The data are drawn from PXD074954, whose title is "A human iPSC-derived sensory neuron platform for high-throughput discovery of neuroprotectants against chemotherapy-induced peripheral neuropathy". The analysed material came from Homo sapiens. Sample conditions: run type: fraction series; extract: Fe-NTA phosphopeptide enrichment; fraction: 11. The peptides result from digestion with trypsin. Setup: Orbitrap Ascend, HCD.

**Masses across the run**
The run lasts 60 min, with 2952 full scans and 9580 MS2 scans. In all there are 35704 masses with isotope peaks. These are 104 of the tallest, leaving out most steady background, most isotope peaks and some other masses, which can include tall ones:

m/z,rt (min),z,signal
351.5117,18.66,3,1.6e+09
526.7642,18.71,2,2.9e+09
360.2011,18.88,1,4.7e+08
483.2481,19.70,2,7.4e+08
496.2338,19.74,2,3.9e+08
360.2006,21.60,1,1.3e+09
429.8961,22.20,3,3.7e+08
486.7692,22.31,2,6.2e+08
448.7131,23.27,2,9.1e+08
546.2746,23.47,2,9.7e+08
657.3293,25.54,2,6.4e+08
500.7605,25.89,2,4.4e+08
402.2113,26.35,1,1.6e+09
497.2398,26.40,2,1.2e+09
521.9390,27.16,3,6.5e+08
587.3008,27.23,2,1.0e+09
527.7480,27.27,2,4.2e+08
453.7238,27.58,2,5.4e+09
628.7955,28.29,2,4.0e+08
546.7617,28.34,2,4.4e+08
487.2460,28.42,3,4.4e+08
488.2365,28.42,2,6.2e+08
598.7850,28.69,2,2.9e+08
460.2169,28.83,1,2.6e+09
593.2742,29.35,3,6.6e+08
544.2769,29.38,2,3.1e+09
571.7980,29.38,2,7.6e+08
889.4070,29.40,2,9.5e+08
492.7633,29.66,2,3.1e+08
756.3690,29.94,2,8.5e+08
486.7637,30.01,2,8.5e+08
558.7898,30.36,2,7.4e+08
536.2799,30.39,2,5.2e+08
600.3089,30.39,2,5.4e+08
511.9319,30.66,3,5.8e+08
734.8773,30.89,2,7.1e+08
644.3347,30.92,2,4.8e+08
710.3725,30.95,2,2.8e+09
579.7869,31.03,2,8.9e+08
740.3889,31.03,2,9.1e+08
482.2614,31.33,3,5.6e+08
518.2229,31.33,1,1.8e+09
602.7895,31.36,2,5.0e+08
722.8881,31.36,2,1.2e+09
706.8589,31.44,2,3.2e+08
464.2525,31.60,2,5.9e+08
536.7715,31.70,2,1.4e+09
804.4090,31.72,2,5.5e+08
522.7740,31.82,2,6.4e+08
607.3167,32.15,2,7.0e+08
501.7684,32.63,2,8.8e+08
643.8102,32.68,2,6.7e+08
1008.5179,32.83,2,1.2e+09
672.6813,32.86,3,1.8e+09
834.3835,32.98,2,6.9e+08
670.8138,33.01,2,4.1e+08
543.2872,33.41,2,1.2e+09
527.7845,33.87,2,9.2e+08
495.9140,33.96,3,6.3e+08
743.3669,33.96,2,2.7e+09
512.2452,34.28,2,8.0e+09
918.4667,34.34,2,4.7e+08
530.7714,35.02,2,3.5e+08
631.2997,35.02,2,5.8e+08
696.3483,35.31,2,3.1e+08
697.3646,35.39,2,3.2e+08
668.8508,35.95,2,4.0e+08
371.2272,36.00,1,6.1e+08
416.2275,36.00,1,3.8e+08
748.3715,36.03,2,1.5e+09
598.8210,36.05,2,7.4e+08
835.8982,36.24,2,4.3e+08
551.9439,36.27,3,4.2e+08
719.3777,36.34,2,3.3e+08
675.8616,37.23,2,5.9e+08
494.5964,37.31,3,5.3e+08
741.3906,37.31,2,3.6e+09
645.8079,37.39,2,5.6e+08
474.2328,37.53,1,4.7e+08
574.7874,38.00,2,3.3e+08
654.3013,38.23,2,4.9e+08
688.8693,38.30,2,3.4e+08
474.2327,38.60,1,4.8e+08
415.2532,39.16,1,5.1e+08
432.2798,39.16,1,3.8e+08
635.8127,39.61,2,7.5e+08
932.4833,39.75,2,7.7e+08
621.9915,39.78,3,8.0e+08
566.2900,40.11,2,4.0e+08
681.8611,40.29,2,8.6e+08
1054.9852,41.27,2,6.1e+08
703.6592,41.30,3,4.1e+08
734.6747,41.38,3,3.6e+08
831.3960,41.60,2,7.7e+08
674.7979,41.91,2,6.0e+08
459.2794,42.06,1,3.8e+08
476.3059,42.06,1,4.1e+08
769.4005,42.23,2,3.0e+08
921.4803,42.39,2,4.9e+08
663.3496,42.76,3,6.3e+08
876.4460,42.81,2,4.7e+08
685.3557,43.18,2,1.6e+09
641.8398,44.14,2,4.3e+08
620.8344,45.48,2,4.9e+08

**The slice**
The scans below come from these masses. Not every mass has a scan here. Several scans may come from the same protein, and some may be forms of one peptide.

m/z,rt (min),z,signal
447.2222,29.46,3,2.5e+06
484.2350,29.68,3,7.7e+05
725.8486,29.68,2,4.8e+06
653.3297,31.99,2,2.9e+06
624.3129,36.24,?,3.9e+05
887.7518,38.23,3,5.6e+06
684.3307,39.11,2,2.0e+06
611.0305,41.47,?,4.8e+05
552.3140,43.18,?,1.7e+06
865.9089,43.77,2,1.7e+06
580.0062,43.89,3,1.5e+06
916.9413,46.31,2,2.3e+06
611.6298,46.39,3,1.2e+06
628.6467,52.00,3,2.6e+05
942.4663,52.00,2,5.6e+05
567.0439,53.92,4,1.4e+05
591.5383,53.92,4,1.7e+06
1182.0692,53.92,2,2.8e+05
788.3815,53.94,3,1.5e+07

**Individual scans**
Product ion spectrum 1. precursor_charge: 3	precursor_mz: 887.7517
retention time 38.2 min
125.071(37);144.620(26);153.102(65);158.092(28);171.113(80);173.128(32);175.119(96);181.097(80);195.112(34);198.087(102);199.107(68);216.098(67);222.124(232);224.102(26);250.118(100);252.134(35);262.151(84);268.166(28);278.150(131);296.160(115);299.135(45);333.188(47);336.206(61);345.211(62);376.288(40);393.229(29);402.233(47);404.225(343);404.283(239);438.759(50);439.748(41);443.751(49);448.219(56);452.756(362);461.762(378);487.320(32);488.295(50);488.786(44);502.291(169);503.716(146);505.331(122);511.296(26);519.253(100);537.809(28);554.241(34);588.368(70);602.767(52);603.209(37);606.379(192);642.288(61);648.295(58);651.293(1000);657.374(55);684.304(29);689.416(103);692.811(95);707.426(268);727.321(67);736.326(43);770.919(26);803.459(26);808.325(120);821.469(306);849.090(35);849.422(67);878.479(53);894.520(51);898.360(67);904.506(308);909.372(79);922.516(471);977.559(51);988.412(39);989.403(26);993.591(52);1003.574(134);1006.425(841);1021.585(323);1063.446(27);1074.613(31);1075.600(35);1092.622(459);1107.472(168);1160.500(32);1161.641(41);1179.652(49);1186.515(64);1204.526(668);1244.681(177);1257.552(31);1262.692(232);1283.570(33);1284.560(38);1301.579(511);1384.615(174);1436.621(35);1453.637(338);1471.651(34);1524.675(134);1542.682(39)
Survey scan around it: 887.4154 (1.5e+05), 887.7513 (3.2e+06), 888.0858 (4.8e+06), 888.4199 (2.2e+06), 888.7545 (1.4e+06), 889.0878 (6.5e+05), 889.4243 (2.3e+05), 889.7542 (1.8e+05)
Peak identities: y_1 +R at 175.119; y_2 +S at 262.151; y_3 +A at 333.188; y_4 +A at 404.225; y_5 +D at 519.253; y_6 +E at 648.295; y_7 +C[+57.0215] at 808.325; y_8 +T at 909.372; y_9 +P at 1006.425; y_9 2+ at 503.716; y_10 +T at 1107.472; y_10 2+ at 554.241; y_11 +P at 1204.526; y_11 2+ at 602.767; y_12 +P at 1301.579; y_12 2+ at 651.293; b_1 +[+304.2071]-V at 404.283; b_2 +T at 505.331; b_3 +T at 606.379; b_4 +T at 707.426; b_5 +N at 821.469; b_6 +T at 922.516; b_7 +V at 1021.585; b_8 +A at 1092.622; b_9 +S at 1179.652; y_1-NH3 at 158.092; y_9-H2O at 988.412; y_9-NH3 at 989.403; y_11-H2O at 1186.515; y_12-H2O at 1283.570; y_12-NH3 at 1284.560; y_12-H2O 2+ at 642.288; y_13-H3PO4 at 1384.615; y_13-H3PO4 2+ at 692.811; y_14-H3PO4 at 1471.651; y_14-H3PO4 2+ at 736.326; y_15-H3PO4 at 1542.682; b_2-H2O at 487.320; b_3-H2O at 588.368; b_4-H2O at 689.416; b_5-H2O at 803.459; b_6-H2O at 904.506; b_7-H2O at 1003.574; b_8-H2O at 1074.613; b_8-NH3 at 1075.600; b_9-H2O at 1161.641; b_10-H3PO4 at 1262.692; a_1 at 376.288; a_6 at 894.520; a_7 at 993.591; internal VA at 171.113; internal PT-H2O at 181.097; internal PP at 195.112; internal TN-H2O at 198.087; internal PT at 199.107; internal TN at 216.098; internal PPT-H2O at 278.150; internal PPT at 296.160; internal PTC[+57.0215]ED at 603.209
Likeliest peptide: [+304.2071]-VTTTNTVAST[+79.9663]PPTPTC[+57.0215]EDAASR - 99%
From: DDB1- and CUL4-associated factor 5 (DCAF5, Q96JK2)

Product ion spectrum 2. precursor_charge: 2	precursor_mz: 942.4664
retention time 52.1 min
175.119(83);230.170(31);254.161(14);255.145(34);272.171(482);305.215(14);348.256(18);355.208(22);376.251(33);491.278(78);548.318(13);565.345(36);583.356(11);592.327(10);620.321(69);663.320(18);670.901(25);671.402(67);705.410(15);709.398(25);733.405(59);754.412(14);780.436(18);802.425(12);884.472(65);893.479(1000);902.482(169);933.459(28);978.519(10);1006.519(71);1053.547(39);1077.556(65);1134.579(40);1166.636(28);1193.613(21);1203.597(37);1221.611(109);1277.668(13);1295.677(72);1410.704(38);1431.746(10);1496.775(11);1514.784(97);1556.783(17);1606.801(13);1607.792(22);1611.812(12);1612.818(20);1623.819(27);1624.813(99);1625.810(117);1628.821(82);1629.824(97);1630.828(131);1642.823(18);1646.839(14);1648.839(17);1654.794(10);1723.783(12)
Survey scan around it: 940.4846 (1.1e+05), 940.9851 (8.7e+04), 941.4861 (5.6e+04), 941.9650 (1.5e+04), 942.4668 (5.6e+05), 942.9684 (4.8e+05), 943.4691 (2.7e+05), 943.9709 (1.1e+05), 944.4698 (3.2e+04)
Peak identities: y_1 +R at 175.119; y_2 +P at 272.171; y_5 +PLT[+79.9663] at 663.320; b_1 +[+304.2071]-A at 376.251; b_2 +D at 491.278; b_3 +E at 620.321; b_4 +I at 733.405; b_6 +C[+57.0215]I at 1006.519; b_7 +A at 1077.556; b_8 +G at 1134.579; b_9 +S at 1221.611; b_11 +PL at 1431.746; y_2-H2O at 254.161; y_2-NH3 at 255.145; y_3-H3PO4 at 355.208; y_5-H3PO4 at 565.345; y_7-H3PO4 at 709.398; y_8-H3PO4 at 780.436; y_10-H3PO4 at 1053.547; y_11-H3PO4 at 1166.636; y_12-H3PO4 at 1295.677; y_13-H3PO4 at 1410.704; b_9-H2O at 1203.597; b_12-H3PO4 at 1514.784; a_1 at 348.256; a_3 at 592.327; a_4 at 705.410; a_6 at 978.519; a_9 at 1193.613; parent-H3PO4 2+ at 893.479; parent-H2O 2+ at 933.459; intact tag at 305.215
Likeliest peptide: [+304.2071]-ADEIC[+57.0215]IAGSPLT[+79.9663]PR - 99%
From: Retinoblastoma-like protein 2 (RBL2, Q08999)

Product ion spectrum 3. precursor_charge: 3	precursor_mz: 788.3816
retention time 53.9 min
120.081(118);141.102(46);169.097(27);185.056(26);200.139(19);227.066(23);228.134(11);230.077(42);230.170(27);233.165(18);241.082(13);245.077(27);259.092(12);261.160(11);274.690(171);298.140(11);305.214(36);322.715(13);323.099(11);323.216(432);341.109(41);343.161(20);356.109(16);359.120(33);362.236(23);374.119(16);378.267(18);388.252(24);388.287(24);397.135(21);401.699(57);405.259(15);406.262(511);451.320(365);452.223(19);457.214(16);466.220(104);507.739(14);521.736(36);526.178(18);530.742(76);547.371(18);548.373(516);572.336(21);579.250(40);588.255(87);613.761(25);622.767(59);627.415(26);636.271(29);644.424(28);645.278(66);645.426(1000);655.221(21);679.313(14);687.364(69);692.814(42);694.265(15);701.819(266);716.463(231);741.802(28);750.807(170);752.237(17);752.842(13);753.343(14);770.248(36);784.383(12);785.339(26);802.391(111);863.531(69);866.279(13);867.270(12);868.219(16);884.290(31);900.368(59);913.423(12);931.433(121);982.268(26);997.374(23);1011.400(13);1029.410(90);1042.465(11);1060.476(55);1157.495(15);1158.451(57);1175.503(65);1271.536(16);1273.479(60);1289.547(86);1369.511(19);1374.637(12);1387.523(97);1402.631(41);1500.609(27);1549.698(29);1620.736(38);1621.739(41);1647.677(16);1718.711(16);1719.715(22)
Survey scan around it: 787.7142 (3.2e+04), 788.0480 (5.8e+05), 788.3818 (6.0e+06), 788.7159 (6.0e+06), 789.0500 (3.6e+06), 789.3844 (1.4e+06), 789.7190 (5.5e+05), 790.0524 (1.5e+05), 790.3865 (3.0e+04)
Peak identities: y_1 +K[+304.2071] at 451.320; y_2 +P at 548.373; y_2 2+ at 274.690; y_3 +P at 645.426; y_3 2+ at 323.216; y_4 +A at 716.463; y_5 +F at 863.531; b_1 +[+304.2071]-T at 406.262; b_4 +PS[+79.9663]D at 785.339; b_5 +D at 900.368; b_6 +E at 1029.410; b_7 +E at 1158.451; b_8 +D at 1273.479; b_9 +N at 1387.523; b_10 +L at 1500.609; b_11 +F at 1647.677; b_12 +A at 1718.711; y_3-H2O at 627.415; b_3-H3PO4 at 572.336; b_4-H3PO4 at 687.364; b_5-H3PO4 at 802.391; b_6-H3PO4 at 931.433; b_6-H2O at 1011.400; b_7-H3PO4 at 1060.476; b_8-H3PO4 at 1175.503; b_9-H3PO4 at 1289.547; b_9-H2O at 1369.511; b_10-H3PO4 at 1402.631; b_11-H3PO4 at 1549.698; b_12-H3PO4 at 1620.736; a_1 at 378.267; internal AP-CO at 141.102; internal AP at 169.097; internal NL-CO at 200.139; internal DE-H2O at 227.066; internal NL at 228.134; internal DN at 230.077; internal LF-CO at 233.165; internal EE-H2O at 241.082; internal DE at 245.077; internal EE at 259.092; internal LF at 261.160; internal EDN-H2O at 341.109; internal DNL at 343.161; internal DEE-H2O at 356.109; internal EDN at 359.120; internal DEE at 374.119; F immonium at 120.081; intact tag at 305.214; b_12-H3PO4 M+1 at 1621.739; b_12 M+1 at 1719.715
Likeliest peptide: [+304.2071]-TPS[+79.9663]DDEEDNLFAPPK[+304.2071] - 90%; or [+304.2071]-T[+79.9663]PSDDEEDNLFAPPK[+304.2071] - 10%
Too few site-determining ions to place the modification firmly.
From: WASH complex subunit 2A (WASHC2A, Q641Q2) (or a close relative)

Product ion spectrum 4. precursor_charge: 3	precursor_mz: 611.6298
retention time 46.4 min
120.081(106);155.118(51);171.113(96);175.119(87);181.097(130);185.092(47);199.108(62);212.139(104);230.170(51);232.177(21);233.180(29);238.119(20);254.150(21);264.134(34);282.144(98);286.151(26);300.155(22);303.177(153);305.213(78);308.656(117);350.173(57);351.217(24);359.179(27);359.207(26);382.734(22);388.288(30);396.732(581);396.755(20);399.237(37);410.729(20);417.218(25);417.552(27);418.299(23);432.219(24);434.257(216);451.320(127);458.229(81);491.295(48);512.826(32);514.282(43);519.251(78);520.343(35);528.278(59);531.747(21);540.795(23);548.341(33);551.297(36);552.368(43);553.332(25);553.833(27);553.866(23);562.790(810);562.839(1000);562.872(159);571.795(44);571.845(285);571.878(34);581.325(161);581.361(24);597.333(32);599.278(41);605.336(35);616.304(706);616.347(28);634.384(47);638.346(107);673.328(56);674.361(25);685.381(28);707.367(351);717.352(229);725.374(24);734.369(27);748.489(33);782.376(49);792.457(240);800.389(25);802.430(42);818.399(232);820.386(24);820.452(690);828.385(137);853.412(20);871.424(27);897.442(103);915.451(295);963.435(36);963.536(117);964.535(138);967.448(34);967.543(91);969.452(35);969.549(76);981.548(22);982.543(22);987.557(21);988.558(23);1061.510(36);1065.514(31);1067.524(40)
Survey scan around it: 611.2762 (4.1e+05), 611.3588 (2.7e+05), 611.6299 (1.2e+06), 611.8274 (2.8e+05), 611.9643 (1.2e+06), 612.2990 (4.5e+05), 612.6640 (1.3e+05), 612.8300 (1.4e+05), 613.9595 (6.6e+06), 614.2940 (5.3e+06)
Peak identities: y_1 +R at 175.119; y_2 +Q at 303.177; y_3 +E at 432.219; y_4 +S at 519.251; y_5 +P at 616.304; y_5 2+ at 308.656; y_6 +T at 717.352; y_6 2+ at 359.179; y_7 +T at 818.399; y_8 +P at 915.451; y_8 2+ at 458.229; b_1 +[+304.2071]-E at 434.257; b_2 +F at 581.325; b_3 +G at 638.346; y_2-NH3 at 286.151; y_5-NH3 at 599.278; y_6-H2O 2+ at 350.173; y_7-H2O at 800.389; y_8-H2O at 897.442; b_4-H3PO4 at 707.367; b_5-H3PO4 at 820.452; a_2 at 553.332; internal PTT-H2O at 282.144; internal PTT at 300.155; F immonium at 120.081; intact tag at 305.213
Likeliest peptide: [+304.2071]-EFGS[+79.9663]LPTTPSEQR - 99%
From: Syntaxin-7 (STX7, O15400)

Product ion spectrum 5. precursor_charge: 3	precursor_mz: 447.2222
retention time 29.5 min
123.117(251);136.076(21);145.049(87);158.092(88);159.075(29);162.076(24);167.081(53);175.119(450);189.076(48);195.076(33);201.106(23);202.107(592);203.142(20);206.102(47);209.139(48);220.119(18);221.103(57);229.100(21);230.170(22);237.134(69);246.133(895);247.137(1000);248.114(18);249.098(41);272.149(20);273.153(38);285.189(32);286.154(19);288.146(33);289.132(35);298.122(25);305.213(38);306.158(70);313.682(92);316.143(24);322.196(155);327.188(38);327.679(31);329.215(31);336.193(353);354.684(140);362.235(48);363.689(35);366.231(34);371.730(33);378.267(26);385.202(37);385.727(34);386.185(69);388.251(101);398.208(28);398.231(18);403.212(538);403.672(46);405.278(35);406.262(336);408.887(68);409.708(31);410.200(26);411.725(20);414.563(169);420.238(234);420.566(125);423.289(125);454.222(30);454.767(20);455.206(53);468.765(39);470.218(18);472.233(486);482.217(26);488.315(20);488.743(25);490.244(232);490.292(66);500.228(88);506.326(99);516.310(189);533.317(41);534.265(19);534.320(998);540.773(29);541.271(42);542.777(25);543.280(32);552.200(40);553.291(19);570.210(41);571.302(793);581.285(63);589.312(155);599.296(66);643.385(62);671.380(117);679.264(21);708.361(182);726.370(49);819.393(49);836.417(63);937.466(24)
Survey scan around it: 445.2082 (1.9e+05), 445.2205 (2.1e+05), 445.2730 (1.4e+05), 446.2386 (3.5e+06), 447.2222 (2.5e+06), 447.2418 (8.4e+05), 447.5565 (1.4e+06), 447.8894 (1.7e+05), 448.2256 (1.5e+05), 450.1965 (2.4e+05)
Peak identities: y_1 +R at 175.119; y_2 +M at 306.158; y_3 +P at 403.212; y_3 2+ at 202.107; y_4 +S[+79.9663] at 570.210; y_6 2+ +HV at 403.672; b_1 +[+304.2071]-T at 406.262; b_2 +Q at 534.320; b_3 +H at 671.380; b_3 2+ at 336.193; b_4 2+ +V at 385.727; y_1-NH3 at 158.092; y_2-NH3 at 289.132; y_3-H2O at 385.202; y_3-NH3 at 386.185; y_4-H3PO4 at 472.233; y_4-H2O at 552.200; y_5-H3PO4 at 571.302; y_5-H3PO4 2+ at 286.154; y_6-H3PO4 at 708.361; y_6-H3PO4 2+ at 354.684; y_7-H3PO4 at 836.417; b_2-H2O at 516.310; b_3-H2O 2+ at 327.188; b_3-NH3 2+ at 327.679; b_5-H3PO4 2+ at 420.238; b_6-H3PO4 2+ at 468.765; a_1 at 378.267; a_2 at 506.326; a_3 at 643.385; parent-H3PO4 3+ at 414.563; internal PM-CO at 201.106; internal HV-CO at 209.139; internal PM at 229.100; internal HV at 237.134; intact tag at 305.213
Likeliest peptide: [+304.2071]-TQHVS[+79.9663]PMR - 99%
From: Elongation factor 1-delta (EEF1D, P29692)

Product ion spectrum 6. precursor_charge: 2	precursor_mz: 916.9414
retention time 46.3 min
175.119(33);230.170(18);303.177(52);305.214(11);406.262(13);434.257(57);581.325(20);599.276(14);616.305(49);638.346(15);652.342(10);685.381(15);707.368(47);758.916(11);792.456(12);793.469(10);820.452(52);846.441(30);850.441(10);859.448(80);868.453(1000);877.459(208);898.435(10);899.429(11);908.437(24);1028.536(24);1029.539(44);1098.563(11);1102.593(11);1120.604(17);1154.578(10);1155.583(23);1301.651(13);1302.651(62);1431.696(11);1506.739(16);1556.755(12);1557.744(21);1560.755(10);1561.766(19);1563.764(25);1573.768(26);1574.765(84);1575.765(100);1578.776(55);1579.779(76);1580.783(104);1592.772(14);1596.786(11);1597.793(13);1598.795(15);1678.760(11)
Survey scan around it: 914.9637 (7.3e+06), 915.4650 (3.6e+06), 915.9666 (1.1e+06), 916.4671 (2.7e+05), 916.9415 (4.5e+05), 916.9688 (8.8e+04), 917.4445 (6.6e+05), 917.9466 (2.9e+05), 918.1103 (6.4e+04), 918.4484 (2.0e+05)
Same neutral mass as scan 4, in a different charge state and at about the same time. Shared peaks include scan 4's b_1, b_2, b_3, y_1, y_2 and y_5.
Peak identities: y_1 +R at 175.119; y_2 +Q at 303.177; y_5 +PSE at 616.305; y_9 at 1028.536; b_1 +[+304.2071]-E at 434.257; b_2 +F at 581.325; b_3 +G at 638.346; y_5-NH3 at 599.276; y_11-H3PO4 at 1154.578; y_12-H3PO4 at 1301.651; b_4-H3PO4 at 707.368; b_5-H3PO4 at 820.452; a_1 at 406.262; intact tag at 305.214
Likeliest peptide: [+304.2071]-EFGS[+79.9663]LPTTPSEQR - 98%
From: Syntaxin-7 (STX7, O15400)

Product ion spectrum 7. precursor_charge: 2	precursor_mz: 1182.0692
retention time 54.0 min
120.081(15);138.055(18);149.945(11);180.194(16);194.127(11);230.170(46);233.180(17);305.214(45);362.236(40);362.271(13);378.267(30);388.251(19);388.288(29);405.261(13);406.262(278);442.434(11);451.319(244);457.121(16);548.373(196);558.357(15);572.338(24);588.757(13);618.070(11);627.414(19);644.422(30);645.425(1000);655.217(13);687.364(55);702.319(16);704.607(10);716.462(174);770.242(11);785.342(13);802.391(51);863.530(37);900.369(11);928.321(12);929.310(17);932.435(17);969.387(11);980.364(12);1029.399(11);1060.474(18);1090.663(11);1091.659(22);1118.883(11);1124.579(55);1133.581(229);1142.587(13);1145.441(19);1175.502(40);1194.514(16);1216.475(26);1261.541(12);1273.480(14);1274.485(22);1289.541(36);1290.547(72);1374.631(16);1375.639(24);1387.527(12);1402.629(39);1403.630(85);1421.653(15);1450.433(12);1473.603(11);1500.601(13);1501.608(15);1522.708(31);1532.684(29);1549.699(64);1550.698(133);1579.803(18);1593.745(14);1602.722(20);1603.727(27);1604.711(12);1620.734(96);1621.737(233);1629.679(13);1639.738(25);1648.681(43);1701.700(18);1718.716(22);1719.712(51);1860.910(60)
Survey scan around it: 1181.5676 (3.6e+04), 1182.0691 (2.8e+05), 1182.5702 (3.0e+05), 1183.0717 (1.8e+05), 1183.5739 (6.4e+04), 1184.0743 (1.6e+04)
Same neutral mass as scan 3, in a different charge state and at about the same time. Recurring here: scan 3's b_9, b_10, b_12, y_1, y_2, y_3, y_4 and y_5.
Peak identities: y_1 +K[+304.2071] at 451.319; y_2 +P at 548.373; y_3 +P at 645.425; y_4 +A at 716.462; y_5 +F at 863.530; y_7 +NL at 1090.663; b_1 +[+304.2071]-T at 406.262; b_4 +PS[+79.9663]D at 785.342; b_5 +D at 900.369; b_8 +EED at 1273.480; b_9 +N at 1387.527; b_10 +L at 1500.601; b_12 +FA at 1718.716; y_3-H2O at 627.414; b_3-H3PO4 at 572.338; b_4-H3PO4 at 687.364; b_5-H3PO4 at 802.391; b_7-H3PO4 at 1060.474; b_8-H3PO4 at 1175.502; b_9-H3PO4 at 1289.541; b_10-H3PO4 at 1402.629; b_11-H3PO4 at 1549.699; b_11-H2O at 1629.679; b_12-H3PO4 at 1620.734; b_12-NH3 at 1701.700; a_1 at 378.267; F immonium at 120.081; intact tag at 305.214; b_8 M+1 at 1274.485; b_10 M+1 at 1501.608
Likeliest peptide: [+304.2071]-TPS[+79.9663]DDEEDNLFAPPK[+304.2071] - 95%
From: WASH complex subunit 2A (WASHC2A, Q641Q2) (or a close relative)

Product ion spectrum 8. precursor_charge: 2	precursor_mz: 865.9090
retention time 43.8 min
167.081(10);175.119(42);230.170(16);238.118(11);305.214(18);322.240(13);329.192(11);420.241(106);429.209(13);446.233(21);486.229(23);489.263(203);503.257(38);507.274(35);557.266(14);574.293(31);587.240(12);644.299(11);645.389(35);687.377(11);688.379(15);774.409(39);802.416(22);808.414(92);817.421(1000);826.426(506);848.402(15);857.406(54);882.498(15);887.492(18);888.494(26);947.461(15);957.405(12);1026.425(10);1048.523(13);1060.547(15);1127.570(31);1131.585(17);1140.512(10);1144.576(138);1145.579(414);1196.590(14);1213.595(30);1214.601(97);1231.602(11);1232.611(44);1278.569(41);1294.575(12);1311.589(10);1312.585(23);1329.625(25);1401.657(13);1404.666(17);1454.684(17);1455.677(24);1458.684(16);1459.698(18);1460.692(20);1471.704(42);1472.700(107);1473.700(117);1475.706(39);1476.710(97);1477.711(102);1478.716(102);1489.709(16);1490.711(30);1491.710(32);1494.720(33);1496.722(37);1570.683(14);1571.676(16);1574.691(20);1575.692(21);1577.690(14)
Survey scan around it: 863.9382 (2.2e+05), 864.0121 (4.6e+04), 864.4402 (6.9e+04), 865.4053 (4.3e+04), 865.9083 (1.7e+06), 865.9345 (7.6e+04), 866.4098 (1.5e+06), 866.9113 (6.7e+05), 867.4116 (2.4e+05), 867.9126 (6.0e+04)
Peak identities: y_1 +R at 175.119; y_4 +PSS at 446.233; y_5 +G at 503.257; y_6 +A at 574.293; y_7 +I at 687.377; y_8 +S at 774.409; y_9 +L at 887.492; y_11 +PC[+57.0215] at 1144.576; b_1 +[+304.2071]-D at 420.241; b_2 +S[+79.9663] at 587.240; b_5 +PC[+57.0215]L at 957.405; y_4-NH3 at 429.209; y_5-NH3 at 486.229; y_6-NH3 at 557.266; y_12-H3PO4 at 1213.595; b_2-H3PO4 at 489.263; b_6-H2O at 1026.425; intact tag at 305.214
Likeliest peptide: [+304.2071]-DS[+79.9663]PC[+57.0215]LSIAGPSSR - 99%
From: BTB/POZ domain-containing protein 8 (BTBD8, Q5XKL5)

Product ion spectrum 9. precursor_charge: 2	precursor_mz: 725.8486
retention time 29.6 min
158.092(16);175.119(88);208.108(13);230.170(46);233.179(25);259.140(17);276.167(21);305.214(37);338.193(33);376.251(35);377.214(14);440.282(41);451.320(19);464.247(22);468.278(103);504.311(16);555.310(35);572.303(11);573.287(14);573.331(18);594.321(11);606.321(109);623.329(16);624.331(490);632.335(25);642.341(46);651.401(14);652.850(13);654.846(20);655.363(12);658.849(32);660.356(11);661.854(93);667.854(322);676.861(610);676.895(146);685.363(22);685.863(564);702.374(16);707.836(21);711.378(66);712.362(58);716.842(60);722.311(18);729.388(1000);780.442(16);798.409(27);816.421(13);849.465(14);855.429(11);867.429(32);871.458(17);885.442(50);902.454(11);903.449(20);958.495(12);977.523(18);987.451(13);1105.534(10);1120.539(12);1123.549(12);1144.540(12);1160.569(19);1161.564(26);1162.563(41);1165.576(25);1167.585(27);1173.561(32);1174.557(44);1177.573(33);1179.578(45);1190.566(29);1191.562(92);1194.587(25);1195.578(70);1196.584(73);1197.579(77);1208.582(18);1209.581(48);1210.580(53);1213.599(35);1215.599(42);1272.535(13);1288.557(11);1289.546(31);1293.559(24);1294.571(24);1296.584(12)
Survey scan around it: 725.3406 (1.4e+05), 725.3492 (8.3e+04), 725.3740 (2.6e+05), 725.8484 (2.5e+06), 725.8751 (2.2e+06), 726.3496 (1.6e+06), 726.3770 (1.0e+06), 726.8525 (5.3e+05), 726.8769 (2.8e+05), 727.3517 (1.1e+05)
Peak identities: y_1 +R at 175.119; y_2 +T at 276.167; y_3 +T at 377.214; y_4 +S at 464.247; y_6 +PA at 632.335; y_7 +P at 729.388; b_1 +[+304.2071]-Y at 468.278; b_2 +S at 555.310; b_3 +S[+79.9663] at 722.311; b_6 +PPA at 987.451; y_1-NH3 at 158.092; y_2-NH3 at 259.140; y_7-H2O at 711.378; y_7-NH3 at 712.362; y_8-H3PO4 at 798.409; y_9-H3PO4 at 885.442; b_3-H3PO4 at 624.331; a_1 at 440.282; parent-H3PO4 2+ at 676.861; parent-H2O 2+ at 716.842; intact tag at 305.214
Likeliest peptide: [+304.2071]-YSS[+79.9663]PPASTTR - 95%
From: Retinoblastoma-like protein 2 (RBL2, Q08999)

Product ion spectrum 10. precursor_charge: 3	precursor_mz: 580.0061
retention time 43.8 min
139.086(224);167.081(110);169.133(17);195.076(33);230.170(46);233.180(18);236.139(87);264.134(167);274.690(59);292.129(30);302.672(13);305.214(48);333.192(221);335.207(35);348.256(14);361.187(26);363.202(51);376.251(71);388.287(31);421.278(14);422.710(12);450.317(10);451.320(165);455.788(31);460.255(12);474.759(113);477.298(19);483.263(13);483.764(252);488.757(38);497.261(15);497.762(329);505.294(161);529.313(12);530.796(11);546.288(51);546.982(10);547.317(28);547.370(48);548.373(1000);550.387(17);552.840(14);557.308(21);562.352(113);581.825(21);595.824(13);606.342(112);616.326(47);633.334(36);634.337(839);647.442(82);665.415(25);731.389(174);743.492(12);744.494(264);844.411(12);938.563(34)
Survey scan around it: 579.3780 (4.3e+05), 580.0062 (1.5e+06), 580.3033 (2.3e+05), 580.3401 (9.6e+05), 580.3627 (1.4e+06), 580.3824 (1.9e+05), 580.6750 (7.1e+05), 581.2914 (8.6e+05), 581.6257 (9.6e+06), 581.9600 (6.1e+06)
Peak identities: y_1 +K[+304.2071] at 451.320; y_2 +P at 548.373; y_2 2+ at 274.690; y_3 +V at 647.442; y_4 +P at 744.494; y_5 2+ +P at 421.278; y_6 2+ +S[-18.0106] at 455.788; y_8 2+ +PP at 552.840; b_1 +[+304.2071]-A at 376.251; b_2 +E at 505.294; b_3 +E at 634.337; b_4 +P at 731.389; b_3-H2O at 616.326; a_1 at 348.256; a_2 at 477.298; a_3 at 606.342; internal PS[-18.0106]-CO at 139.086; internal PS[-18.0106] at 167.081; internal PPS[-18.0106] at 264.134; internal PPS[-18.0106]P at 361.187; internal S[-18.0106]PPV at 363.202; internal PS[-18.0106]PPV at 460.255; internal PPS[-18.0106]PPV at 557.308; intact tag at 305.214
Likeliest peptide: [+304.2071]-AEEPPS[-18.0106]PPVPK[+304.2071] - 90%
From: DDB1- and CUL4-associated factor 5 (DCAF5, Q96JK2)

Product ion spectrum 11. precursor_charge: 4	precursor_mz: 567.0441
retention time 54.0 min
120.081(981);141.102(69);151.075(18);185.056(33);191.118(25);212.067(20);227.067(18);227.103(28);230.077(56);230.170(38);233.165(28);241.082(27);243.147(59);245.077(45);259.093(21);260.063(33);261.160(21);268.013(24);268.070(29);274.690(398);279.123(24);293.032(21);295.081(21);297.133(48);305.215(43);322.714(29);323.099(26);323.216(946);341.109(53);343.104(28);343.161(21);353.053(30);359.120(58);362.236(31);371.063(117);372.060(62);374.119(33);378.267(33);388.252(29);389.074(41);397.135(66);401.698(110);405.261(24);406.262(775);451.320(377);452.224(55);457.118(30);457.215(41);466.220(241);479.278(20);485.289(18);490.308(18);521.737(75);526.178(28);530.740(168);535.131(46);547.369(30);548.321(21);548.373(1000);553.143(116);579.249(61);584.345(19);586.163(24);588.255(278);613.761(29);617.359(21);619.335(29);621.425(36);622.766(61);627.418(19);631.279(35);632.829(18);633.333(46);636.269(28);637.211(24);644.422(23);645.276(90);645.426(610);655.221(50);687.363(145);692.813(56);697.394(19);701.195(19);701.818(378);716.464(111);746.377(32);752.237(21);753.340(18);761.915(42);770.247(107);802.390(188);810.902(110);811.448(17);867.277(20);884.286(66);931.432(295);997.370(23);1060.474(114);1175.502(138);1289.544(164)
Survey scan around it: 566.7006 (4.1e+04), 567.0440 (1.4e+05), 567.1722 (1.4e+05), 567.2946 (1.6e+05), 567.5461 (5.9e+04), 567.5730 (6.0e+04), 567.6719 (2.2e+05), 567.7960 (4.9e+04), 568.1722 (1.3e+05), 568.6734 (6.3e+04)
Against scan 3, this peptide measures about 97.98 Da lighter. Recurring here: that scan's b_1, y_1, y_2, y_2 2+, y_3, y_3 2+ and y_4. Shifted by that mass: that scan's b_4 to 687.363, b_5 to 802.390, b_6 to 931.432, b_7 to 1060.474, b_8 to 1175.502.
Peak identities: y_1 +K[+304.2071] at 451.320; y_2 +P at 548.373; y_2 2+ at 274.690; y_3 +P at 645.426; y_3 2+ at 323.216; y_4 +A at 716.464; b_1 +[+304.2071]-T at 406.262; b_4 +PS[-18.0106]D at 687.363; b_5 +D at 802.390; b_6 +E at 931.432; b_7 +E at 1060.474; b_8 +D at 1175.502; b_9 +N at 1289.544; y_3-H2O at 627.418; a_1 at 378.267; internal S[-18.0106]D at 185.056; internal DE-H2O at 227.067; internal DN at 230.077; internal LF-CO at 233.165; internal EE-H2O at 241.082; internal DE at 245.077; internal EE at 259.093; internal LF at 261.160; internal EDN-H2O at 341.109; internal DNL at 343.161; internal EDN at 359.120; internal DEE at 374.119; internal PS[-18.0106]DD at 397.135; internal PS[-18.0106]DDE at 526.178; internal PS[-18.0106]DDEE at 655.221; F immonium at 120.081; intact tag at 305.215
Likeliest peptide: [+304.2071]-TPS[-18.0106]DDEEDNLFAPPK[+304.2071] - 75%; or [+304.2071]-TPSD[-18.0106]DEEDNLFAPPK[+304.2071] - 5%
Too few site-determining ions to place the modification firmly.
From: WASH complex subunit 2A (WASHC2A, Q641Q2) (or a close relative)

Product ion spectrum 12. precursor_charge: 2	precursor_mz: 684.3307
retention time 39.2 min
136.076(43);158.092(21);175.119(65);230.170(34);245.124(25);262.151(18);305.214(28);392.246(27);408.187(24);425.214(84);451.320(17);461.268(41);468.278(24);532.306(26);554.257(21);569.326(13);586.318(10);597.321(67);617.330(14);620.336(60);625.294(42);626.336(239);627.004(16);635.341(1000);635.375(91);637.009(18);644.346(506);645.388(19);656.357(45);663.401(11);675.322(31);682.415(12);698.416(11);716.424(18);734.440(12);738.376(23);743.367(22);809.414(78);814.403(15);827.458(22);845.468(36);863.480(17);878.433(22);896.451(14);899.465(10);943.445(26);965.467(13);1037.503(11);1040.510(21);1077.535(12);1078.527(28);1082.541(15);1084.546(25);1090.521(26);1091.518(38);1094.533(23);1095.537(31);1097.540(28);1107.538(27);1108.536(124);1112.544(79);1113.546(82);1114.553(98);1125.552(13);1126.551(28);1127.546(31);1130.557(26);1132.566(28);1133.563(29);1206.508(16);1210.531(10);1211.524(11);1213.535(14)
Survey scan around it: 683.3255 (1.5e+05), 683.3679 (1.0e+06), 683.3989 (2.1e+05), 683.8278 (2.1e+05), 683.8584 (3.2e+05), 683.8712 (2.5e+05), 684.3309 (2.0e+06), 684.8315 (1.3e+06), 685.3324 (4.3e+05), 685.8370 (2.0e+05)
Peak identities: y_1 +R at 175.119; y_2 +S at 262.151; y_3 +Y at 425.214; y_4 +E at 554.257; y_5 +A at 625.294; y_6 +L at 738.376; y_7 +A at 809.414; b_1 +[+304.2071]-S at 392.246; b_4 +S[+79.9663]AL at 743.367; b_5 +A at 814.403; b_6 +E at 943.445; y_1-NH3 at 158.092; y_2-NH3 at 245.124; y_3-NH3 at 408.187; y_8-H3PO4 at 878.433; b_2-H3PO4 at 461.268; b_3-H3PO4 at 532.306; b_4-H3PO4 at 645.388; b_5-H3PO4 at 716.424; b_6-H3PO4 at 845.468; parent-H3PO4 2+ at 635.341; parent-H2O 2+ at 675.322; Y immonium at 136.076; intact tag at 305.214
Likeliest peptide: [+304.2071]-SS[+79.9663]ALAEYSR - 90%; or [+304.2071]-S[+79.9663]SALAEYSR - 10%
Too few site-determining ions to place the modification firmly.
From: Nonsense-mediated mRNA decay factor SMG9 (SMG9, Q9H0W8)

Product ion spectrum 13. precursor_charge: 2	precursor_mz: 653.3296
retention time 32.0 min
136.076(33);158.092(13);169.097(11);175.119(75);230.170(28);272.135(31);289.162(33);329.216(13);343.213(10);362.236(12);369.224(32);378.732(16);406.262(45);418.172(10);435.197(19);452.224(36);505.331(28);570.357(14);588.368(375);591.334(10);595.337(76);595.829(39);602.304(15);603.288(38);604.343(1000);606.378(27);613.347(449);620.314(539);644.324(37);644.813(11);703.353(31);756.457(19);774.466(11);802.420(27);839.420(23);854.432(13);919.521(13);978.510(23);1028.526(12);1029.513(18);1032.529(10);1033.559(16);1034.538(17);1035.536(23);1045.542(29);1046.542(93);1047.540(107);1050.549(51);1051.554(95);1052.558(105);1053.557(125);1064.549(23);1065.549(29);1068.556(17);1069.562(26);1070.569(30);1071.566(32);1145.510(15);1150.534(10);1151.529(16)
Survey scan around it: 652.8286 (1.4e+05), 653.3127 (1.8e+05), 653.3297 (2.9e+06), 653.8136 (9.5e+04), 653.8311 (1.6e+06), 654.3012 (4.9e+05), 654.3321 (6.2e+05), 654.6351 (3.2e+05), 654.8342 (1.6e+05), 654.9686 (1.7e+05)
Peak identities: y_1 +R at 175.119; y_2 +N at 289.162; y_3 +Y at 452.224; y_5 +PA at 620.314; b_1 +[+304.2071]-T at 406.262; b_2 +V at 505.331; b_5 +T[+79.9663]PA at 854.432; y_1-NH3 at 158.092; y_2-NH3 at 272.135; y_3-NH3 at 435.197; y_5-NH3 at 603.288; y_6-H3PO4 at 703.353; y_7-H3PO4 at 802.420; b_3-H3PO4 at 588.368; b_5-H3PO4 at 756.457; b_6-H3PO4 at 919.521; b_7-H3PO4 at 1033.559; parent-H3PO4 2+ at 604.343; parent-H2O 2+ at 644.324; parent-NH3 2+ at 644.813; internal PA at 169.097; Y immonium at 136.076
Likeliest peptide: [+304.2071]-TVT[+79.9663]PAYNR - 99%
From: Tight junction protein 1 (TJP1, Q07157)

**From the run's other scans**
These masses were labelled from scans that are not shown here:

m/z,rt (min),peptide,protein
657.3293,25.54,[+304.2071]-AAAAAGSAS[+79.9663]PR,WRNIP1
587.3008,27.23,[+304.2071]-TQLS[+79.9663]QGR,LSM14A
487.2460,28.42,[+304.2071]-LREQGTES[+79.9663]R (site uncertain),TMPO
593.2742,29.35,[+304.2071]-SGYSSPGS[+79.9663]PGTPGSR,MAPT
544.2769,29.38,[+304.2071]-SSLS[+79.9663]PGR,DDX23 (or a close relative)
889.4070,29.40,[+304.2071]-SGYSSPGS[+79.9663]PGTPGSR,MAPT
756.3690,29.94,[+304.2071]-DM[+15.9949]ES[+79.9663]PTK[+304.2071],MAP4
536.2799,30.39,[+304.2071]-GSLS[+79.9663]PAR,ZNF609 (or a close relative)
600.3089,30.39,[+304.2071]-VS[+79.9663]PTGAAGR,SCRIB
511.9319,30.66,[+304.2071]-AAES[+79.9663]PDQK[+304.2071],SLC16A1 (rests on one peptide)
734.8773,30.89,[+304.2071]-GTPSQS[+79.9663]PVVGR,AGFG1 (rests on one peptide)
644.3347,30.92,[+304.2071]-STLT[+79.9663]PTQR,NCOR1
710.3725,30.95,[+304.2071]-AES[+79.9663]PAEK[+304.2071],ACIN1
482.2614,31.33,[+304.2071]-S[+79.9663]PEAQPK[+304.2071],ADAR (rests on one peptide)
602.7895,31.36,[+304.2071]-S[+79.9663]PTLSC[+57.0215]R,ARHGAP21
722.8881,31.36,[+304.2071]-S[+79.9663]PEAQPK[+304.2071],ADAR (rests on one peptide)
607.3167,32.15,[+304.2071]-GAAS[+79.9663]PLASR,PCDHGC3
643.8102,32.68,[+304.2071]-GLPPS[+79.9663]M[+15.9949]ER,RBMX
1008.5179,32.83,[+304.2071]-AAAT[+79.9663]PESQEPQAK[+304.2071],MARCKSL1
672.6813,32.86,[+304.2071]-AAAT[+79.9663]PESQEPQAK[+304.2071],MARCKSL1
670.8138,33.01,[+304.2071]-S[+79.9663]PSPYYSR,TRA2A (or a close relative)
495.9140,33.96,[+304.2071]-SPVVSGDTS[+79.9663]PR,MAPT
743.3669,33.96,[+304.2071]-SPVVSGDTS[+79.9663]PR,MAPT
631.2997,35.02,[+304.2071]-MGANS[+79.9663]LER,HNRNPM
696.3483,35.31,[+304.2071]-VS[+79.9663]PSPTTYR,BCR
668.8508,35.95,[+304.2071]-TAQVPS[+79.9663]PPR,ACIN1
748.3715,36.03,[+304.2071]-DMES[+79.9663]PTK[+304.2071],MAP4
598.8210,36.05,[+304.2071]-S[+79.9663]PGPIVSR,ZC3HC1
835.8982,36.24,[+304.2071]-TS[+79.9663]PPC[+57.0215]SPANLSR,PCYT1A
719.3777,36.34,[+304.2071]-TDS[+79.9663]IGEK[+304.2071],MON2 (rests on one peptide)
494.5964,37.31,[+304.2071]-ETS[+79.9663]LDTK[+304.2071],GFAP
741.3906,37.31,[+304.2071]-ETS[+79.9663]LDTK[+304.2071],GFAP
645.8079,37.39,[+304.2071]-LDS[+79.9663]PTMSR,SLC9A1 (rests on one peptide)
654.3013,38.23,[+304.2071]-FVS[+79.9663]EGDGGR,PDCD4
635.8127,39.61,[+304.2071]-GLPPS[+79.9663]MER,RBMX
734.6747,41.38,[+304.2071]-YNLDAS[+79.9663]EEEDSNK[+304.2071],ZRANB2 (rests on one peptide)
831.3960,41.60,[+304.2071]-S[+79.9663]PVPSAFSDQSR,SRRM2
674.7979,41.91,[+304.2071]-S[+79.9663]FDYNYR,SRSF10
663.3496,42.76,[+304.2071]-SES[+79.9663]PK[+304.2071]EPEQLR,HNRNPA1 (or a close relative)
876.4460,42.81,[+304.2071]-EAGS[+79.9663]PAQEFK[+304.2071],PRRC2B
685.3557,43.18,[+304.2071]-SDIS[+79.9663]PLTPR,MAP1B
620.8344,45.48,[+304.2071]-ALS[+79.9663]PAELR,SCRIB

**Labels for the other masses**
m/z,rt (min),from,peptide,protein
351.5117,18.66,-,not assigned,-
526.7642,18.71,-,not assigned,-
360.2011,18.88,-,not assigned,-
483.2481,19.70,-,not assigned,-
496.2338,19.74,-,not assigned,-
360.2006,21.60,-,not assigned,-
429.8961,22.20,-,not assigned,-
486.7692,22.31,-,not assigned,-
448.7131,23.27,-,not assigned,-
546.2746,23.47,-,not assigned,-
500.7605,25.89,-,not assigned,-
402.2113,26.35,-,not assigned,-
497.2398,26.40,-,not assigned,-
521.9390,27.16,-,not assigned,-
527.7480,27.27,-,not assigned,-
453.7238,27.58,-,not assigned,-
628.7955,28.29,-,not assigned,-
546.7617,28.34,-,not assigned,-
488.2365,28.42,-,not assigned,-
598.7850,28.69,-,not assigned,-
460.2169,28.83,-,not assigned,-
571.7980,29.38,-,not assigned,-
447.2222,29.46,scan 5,[+304.2071]-TQHVS[+79.9663]PMR,EEF1D
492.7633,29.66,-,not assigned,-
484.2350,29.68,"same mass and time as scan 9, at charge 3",[+304.2071]-YSS[+79.9663]PPASTTR,RBL2
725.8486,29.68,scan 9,[+304.2071]-YSS[+79.9663]PPASTTR,RBL2
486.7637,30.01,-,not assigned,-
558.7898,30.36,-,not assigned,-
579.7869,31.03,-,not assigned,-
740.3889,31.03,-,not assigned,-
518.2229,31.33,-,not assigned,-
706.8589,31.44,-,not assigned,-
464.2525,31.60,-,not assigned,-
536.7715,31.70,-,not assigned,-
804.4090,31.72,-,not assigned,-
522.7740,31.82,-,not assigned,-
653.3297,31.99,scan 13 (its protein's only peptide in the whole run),[+304.2071]-TVT[+79.9663]PAYNR,TJP1 (rests on one peptide)
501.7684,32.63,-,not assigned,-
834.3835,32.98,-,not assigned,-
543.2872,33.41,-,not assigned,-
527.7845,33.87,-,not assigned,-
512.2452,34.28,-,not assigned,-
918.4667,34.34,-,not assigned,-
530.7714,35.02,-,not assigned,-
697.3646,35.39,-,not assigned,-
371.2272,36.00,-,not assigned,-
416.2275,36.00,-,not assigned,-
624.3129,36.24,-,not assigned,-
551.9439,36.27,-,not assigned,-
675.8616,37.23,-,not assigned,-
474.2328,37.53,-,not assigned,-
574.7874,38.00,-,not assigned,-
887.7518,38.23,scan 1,[+304.2071]-VTTTNTVAST[+79.9663]PPTPTC[+57.0215]EDAASR,DCAF5
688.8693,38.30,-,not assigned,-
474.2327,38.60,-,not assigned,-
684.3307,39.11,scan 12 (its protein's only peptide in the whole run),[+304.2071]-SS[+79.9663]ALAEYSR (site uncertain),SMG9 (rests on one peptide)
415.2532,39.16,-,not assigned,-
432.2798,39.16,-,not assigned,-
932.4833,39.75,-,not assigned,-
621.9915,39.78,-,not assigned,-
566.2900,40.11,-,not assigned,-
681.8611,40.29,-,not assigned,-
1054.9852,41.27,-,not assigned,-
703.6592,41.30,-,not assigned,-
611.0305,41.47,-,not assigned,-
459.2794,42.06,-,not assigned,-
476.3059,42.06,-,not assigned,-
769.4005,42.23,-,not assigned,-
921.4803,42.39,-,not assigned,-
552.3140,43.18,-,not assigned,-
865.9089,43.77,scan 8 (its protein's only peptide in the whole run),[+304.2071]-DS[+79.9663]PC[+57.0215]LSIAGPSSR,BTBD8 (rests on one peptide)
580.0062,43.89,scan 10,[+304.2071]-AEEPPS[-18.0106]PPVPK[+304.2071],DCAF5
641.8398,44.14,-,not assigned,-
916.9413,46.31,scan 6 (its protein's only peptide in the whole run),[+304.2071]-EFGS[+79.9663]LPTTPSEQR,STX7 (rests on one peptide)
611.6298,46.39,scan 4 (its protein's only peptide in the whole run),[+304.2071]-EFGS[+79.9663]LPTTPSEQR,STX7 (rests on one peptide)
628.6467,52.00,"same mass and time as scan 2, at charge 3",[+304.2071]-ADEIC[+57.0215]IAGSPLT[+79.9663]PR,RBL2
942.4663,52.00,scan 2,[+304.2071]-ADEIC[+57.0215]IAGSPLT[+79.9663]PR,RBL2
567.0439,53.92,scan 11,[+304.2071]-TPS[-18.0106]DDEEDNLFAPPK[+304.2071] (site uncertain),WASHC2A (or a close relative)
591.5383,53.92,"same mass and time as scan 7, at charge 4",[+304.2071]-TPS[+79.9663]DDEEDNLFAPPK[+304.2071],WASHC2A (or a close relative)
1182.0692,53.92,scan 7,[+304.2071]-TPS[+79.9663]DDEEDNLFAPPK[+304.2071],WASHC2A (or a close relative)
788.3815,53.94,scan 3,[+304.2071]-TPS[+79.9663]DDEEDNLFAPPK[+304.2071] (site uncertain),WASHC2A (or a close relative)

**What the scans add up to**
- Scans 1 and 10: 2 peptides of DDB1- and CUL4-associated factor 5 (DCAF5, Q96JK2). These scans cover residues 488-509 and 789-799 of its 942 residues.
- Scans 2 and 9: 2 peptides of Retinoblastoma-like protein 2 (RBL2, Q08999). These scans cover residues 631-644 and 670-679 of its 1139 residues.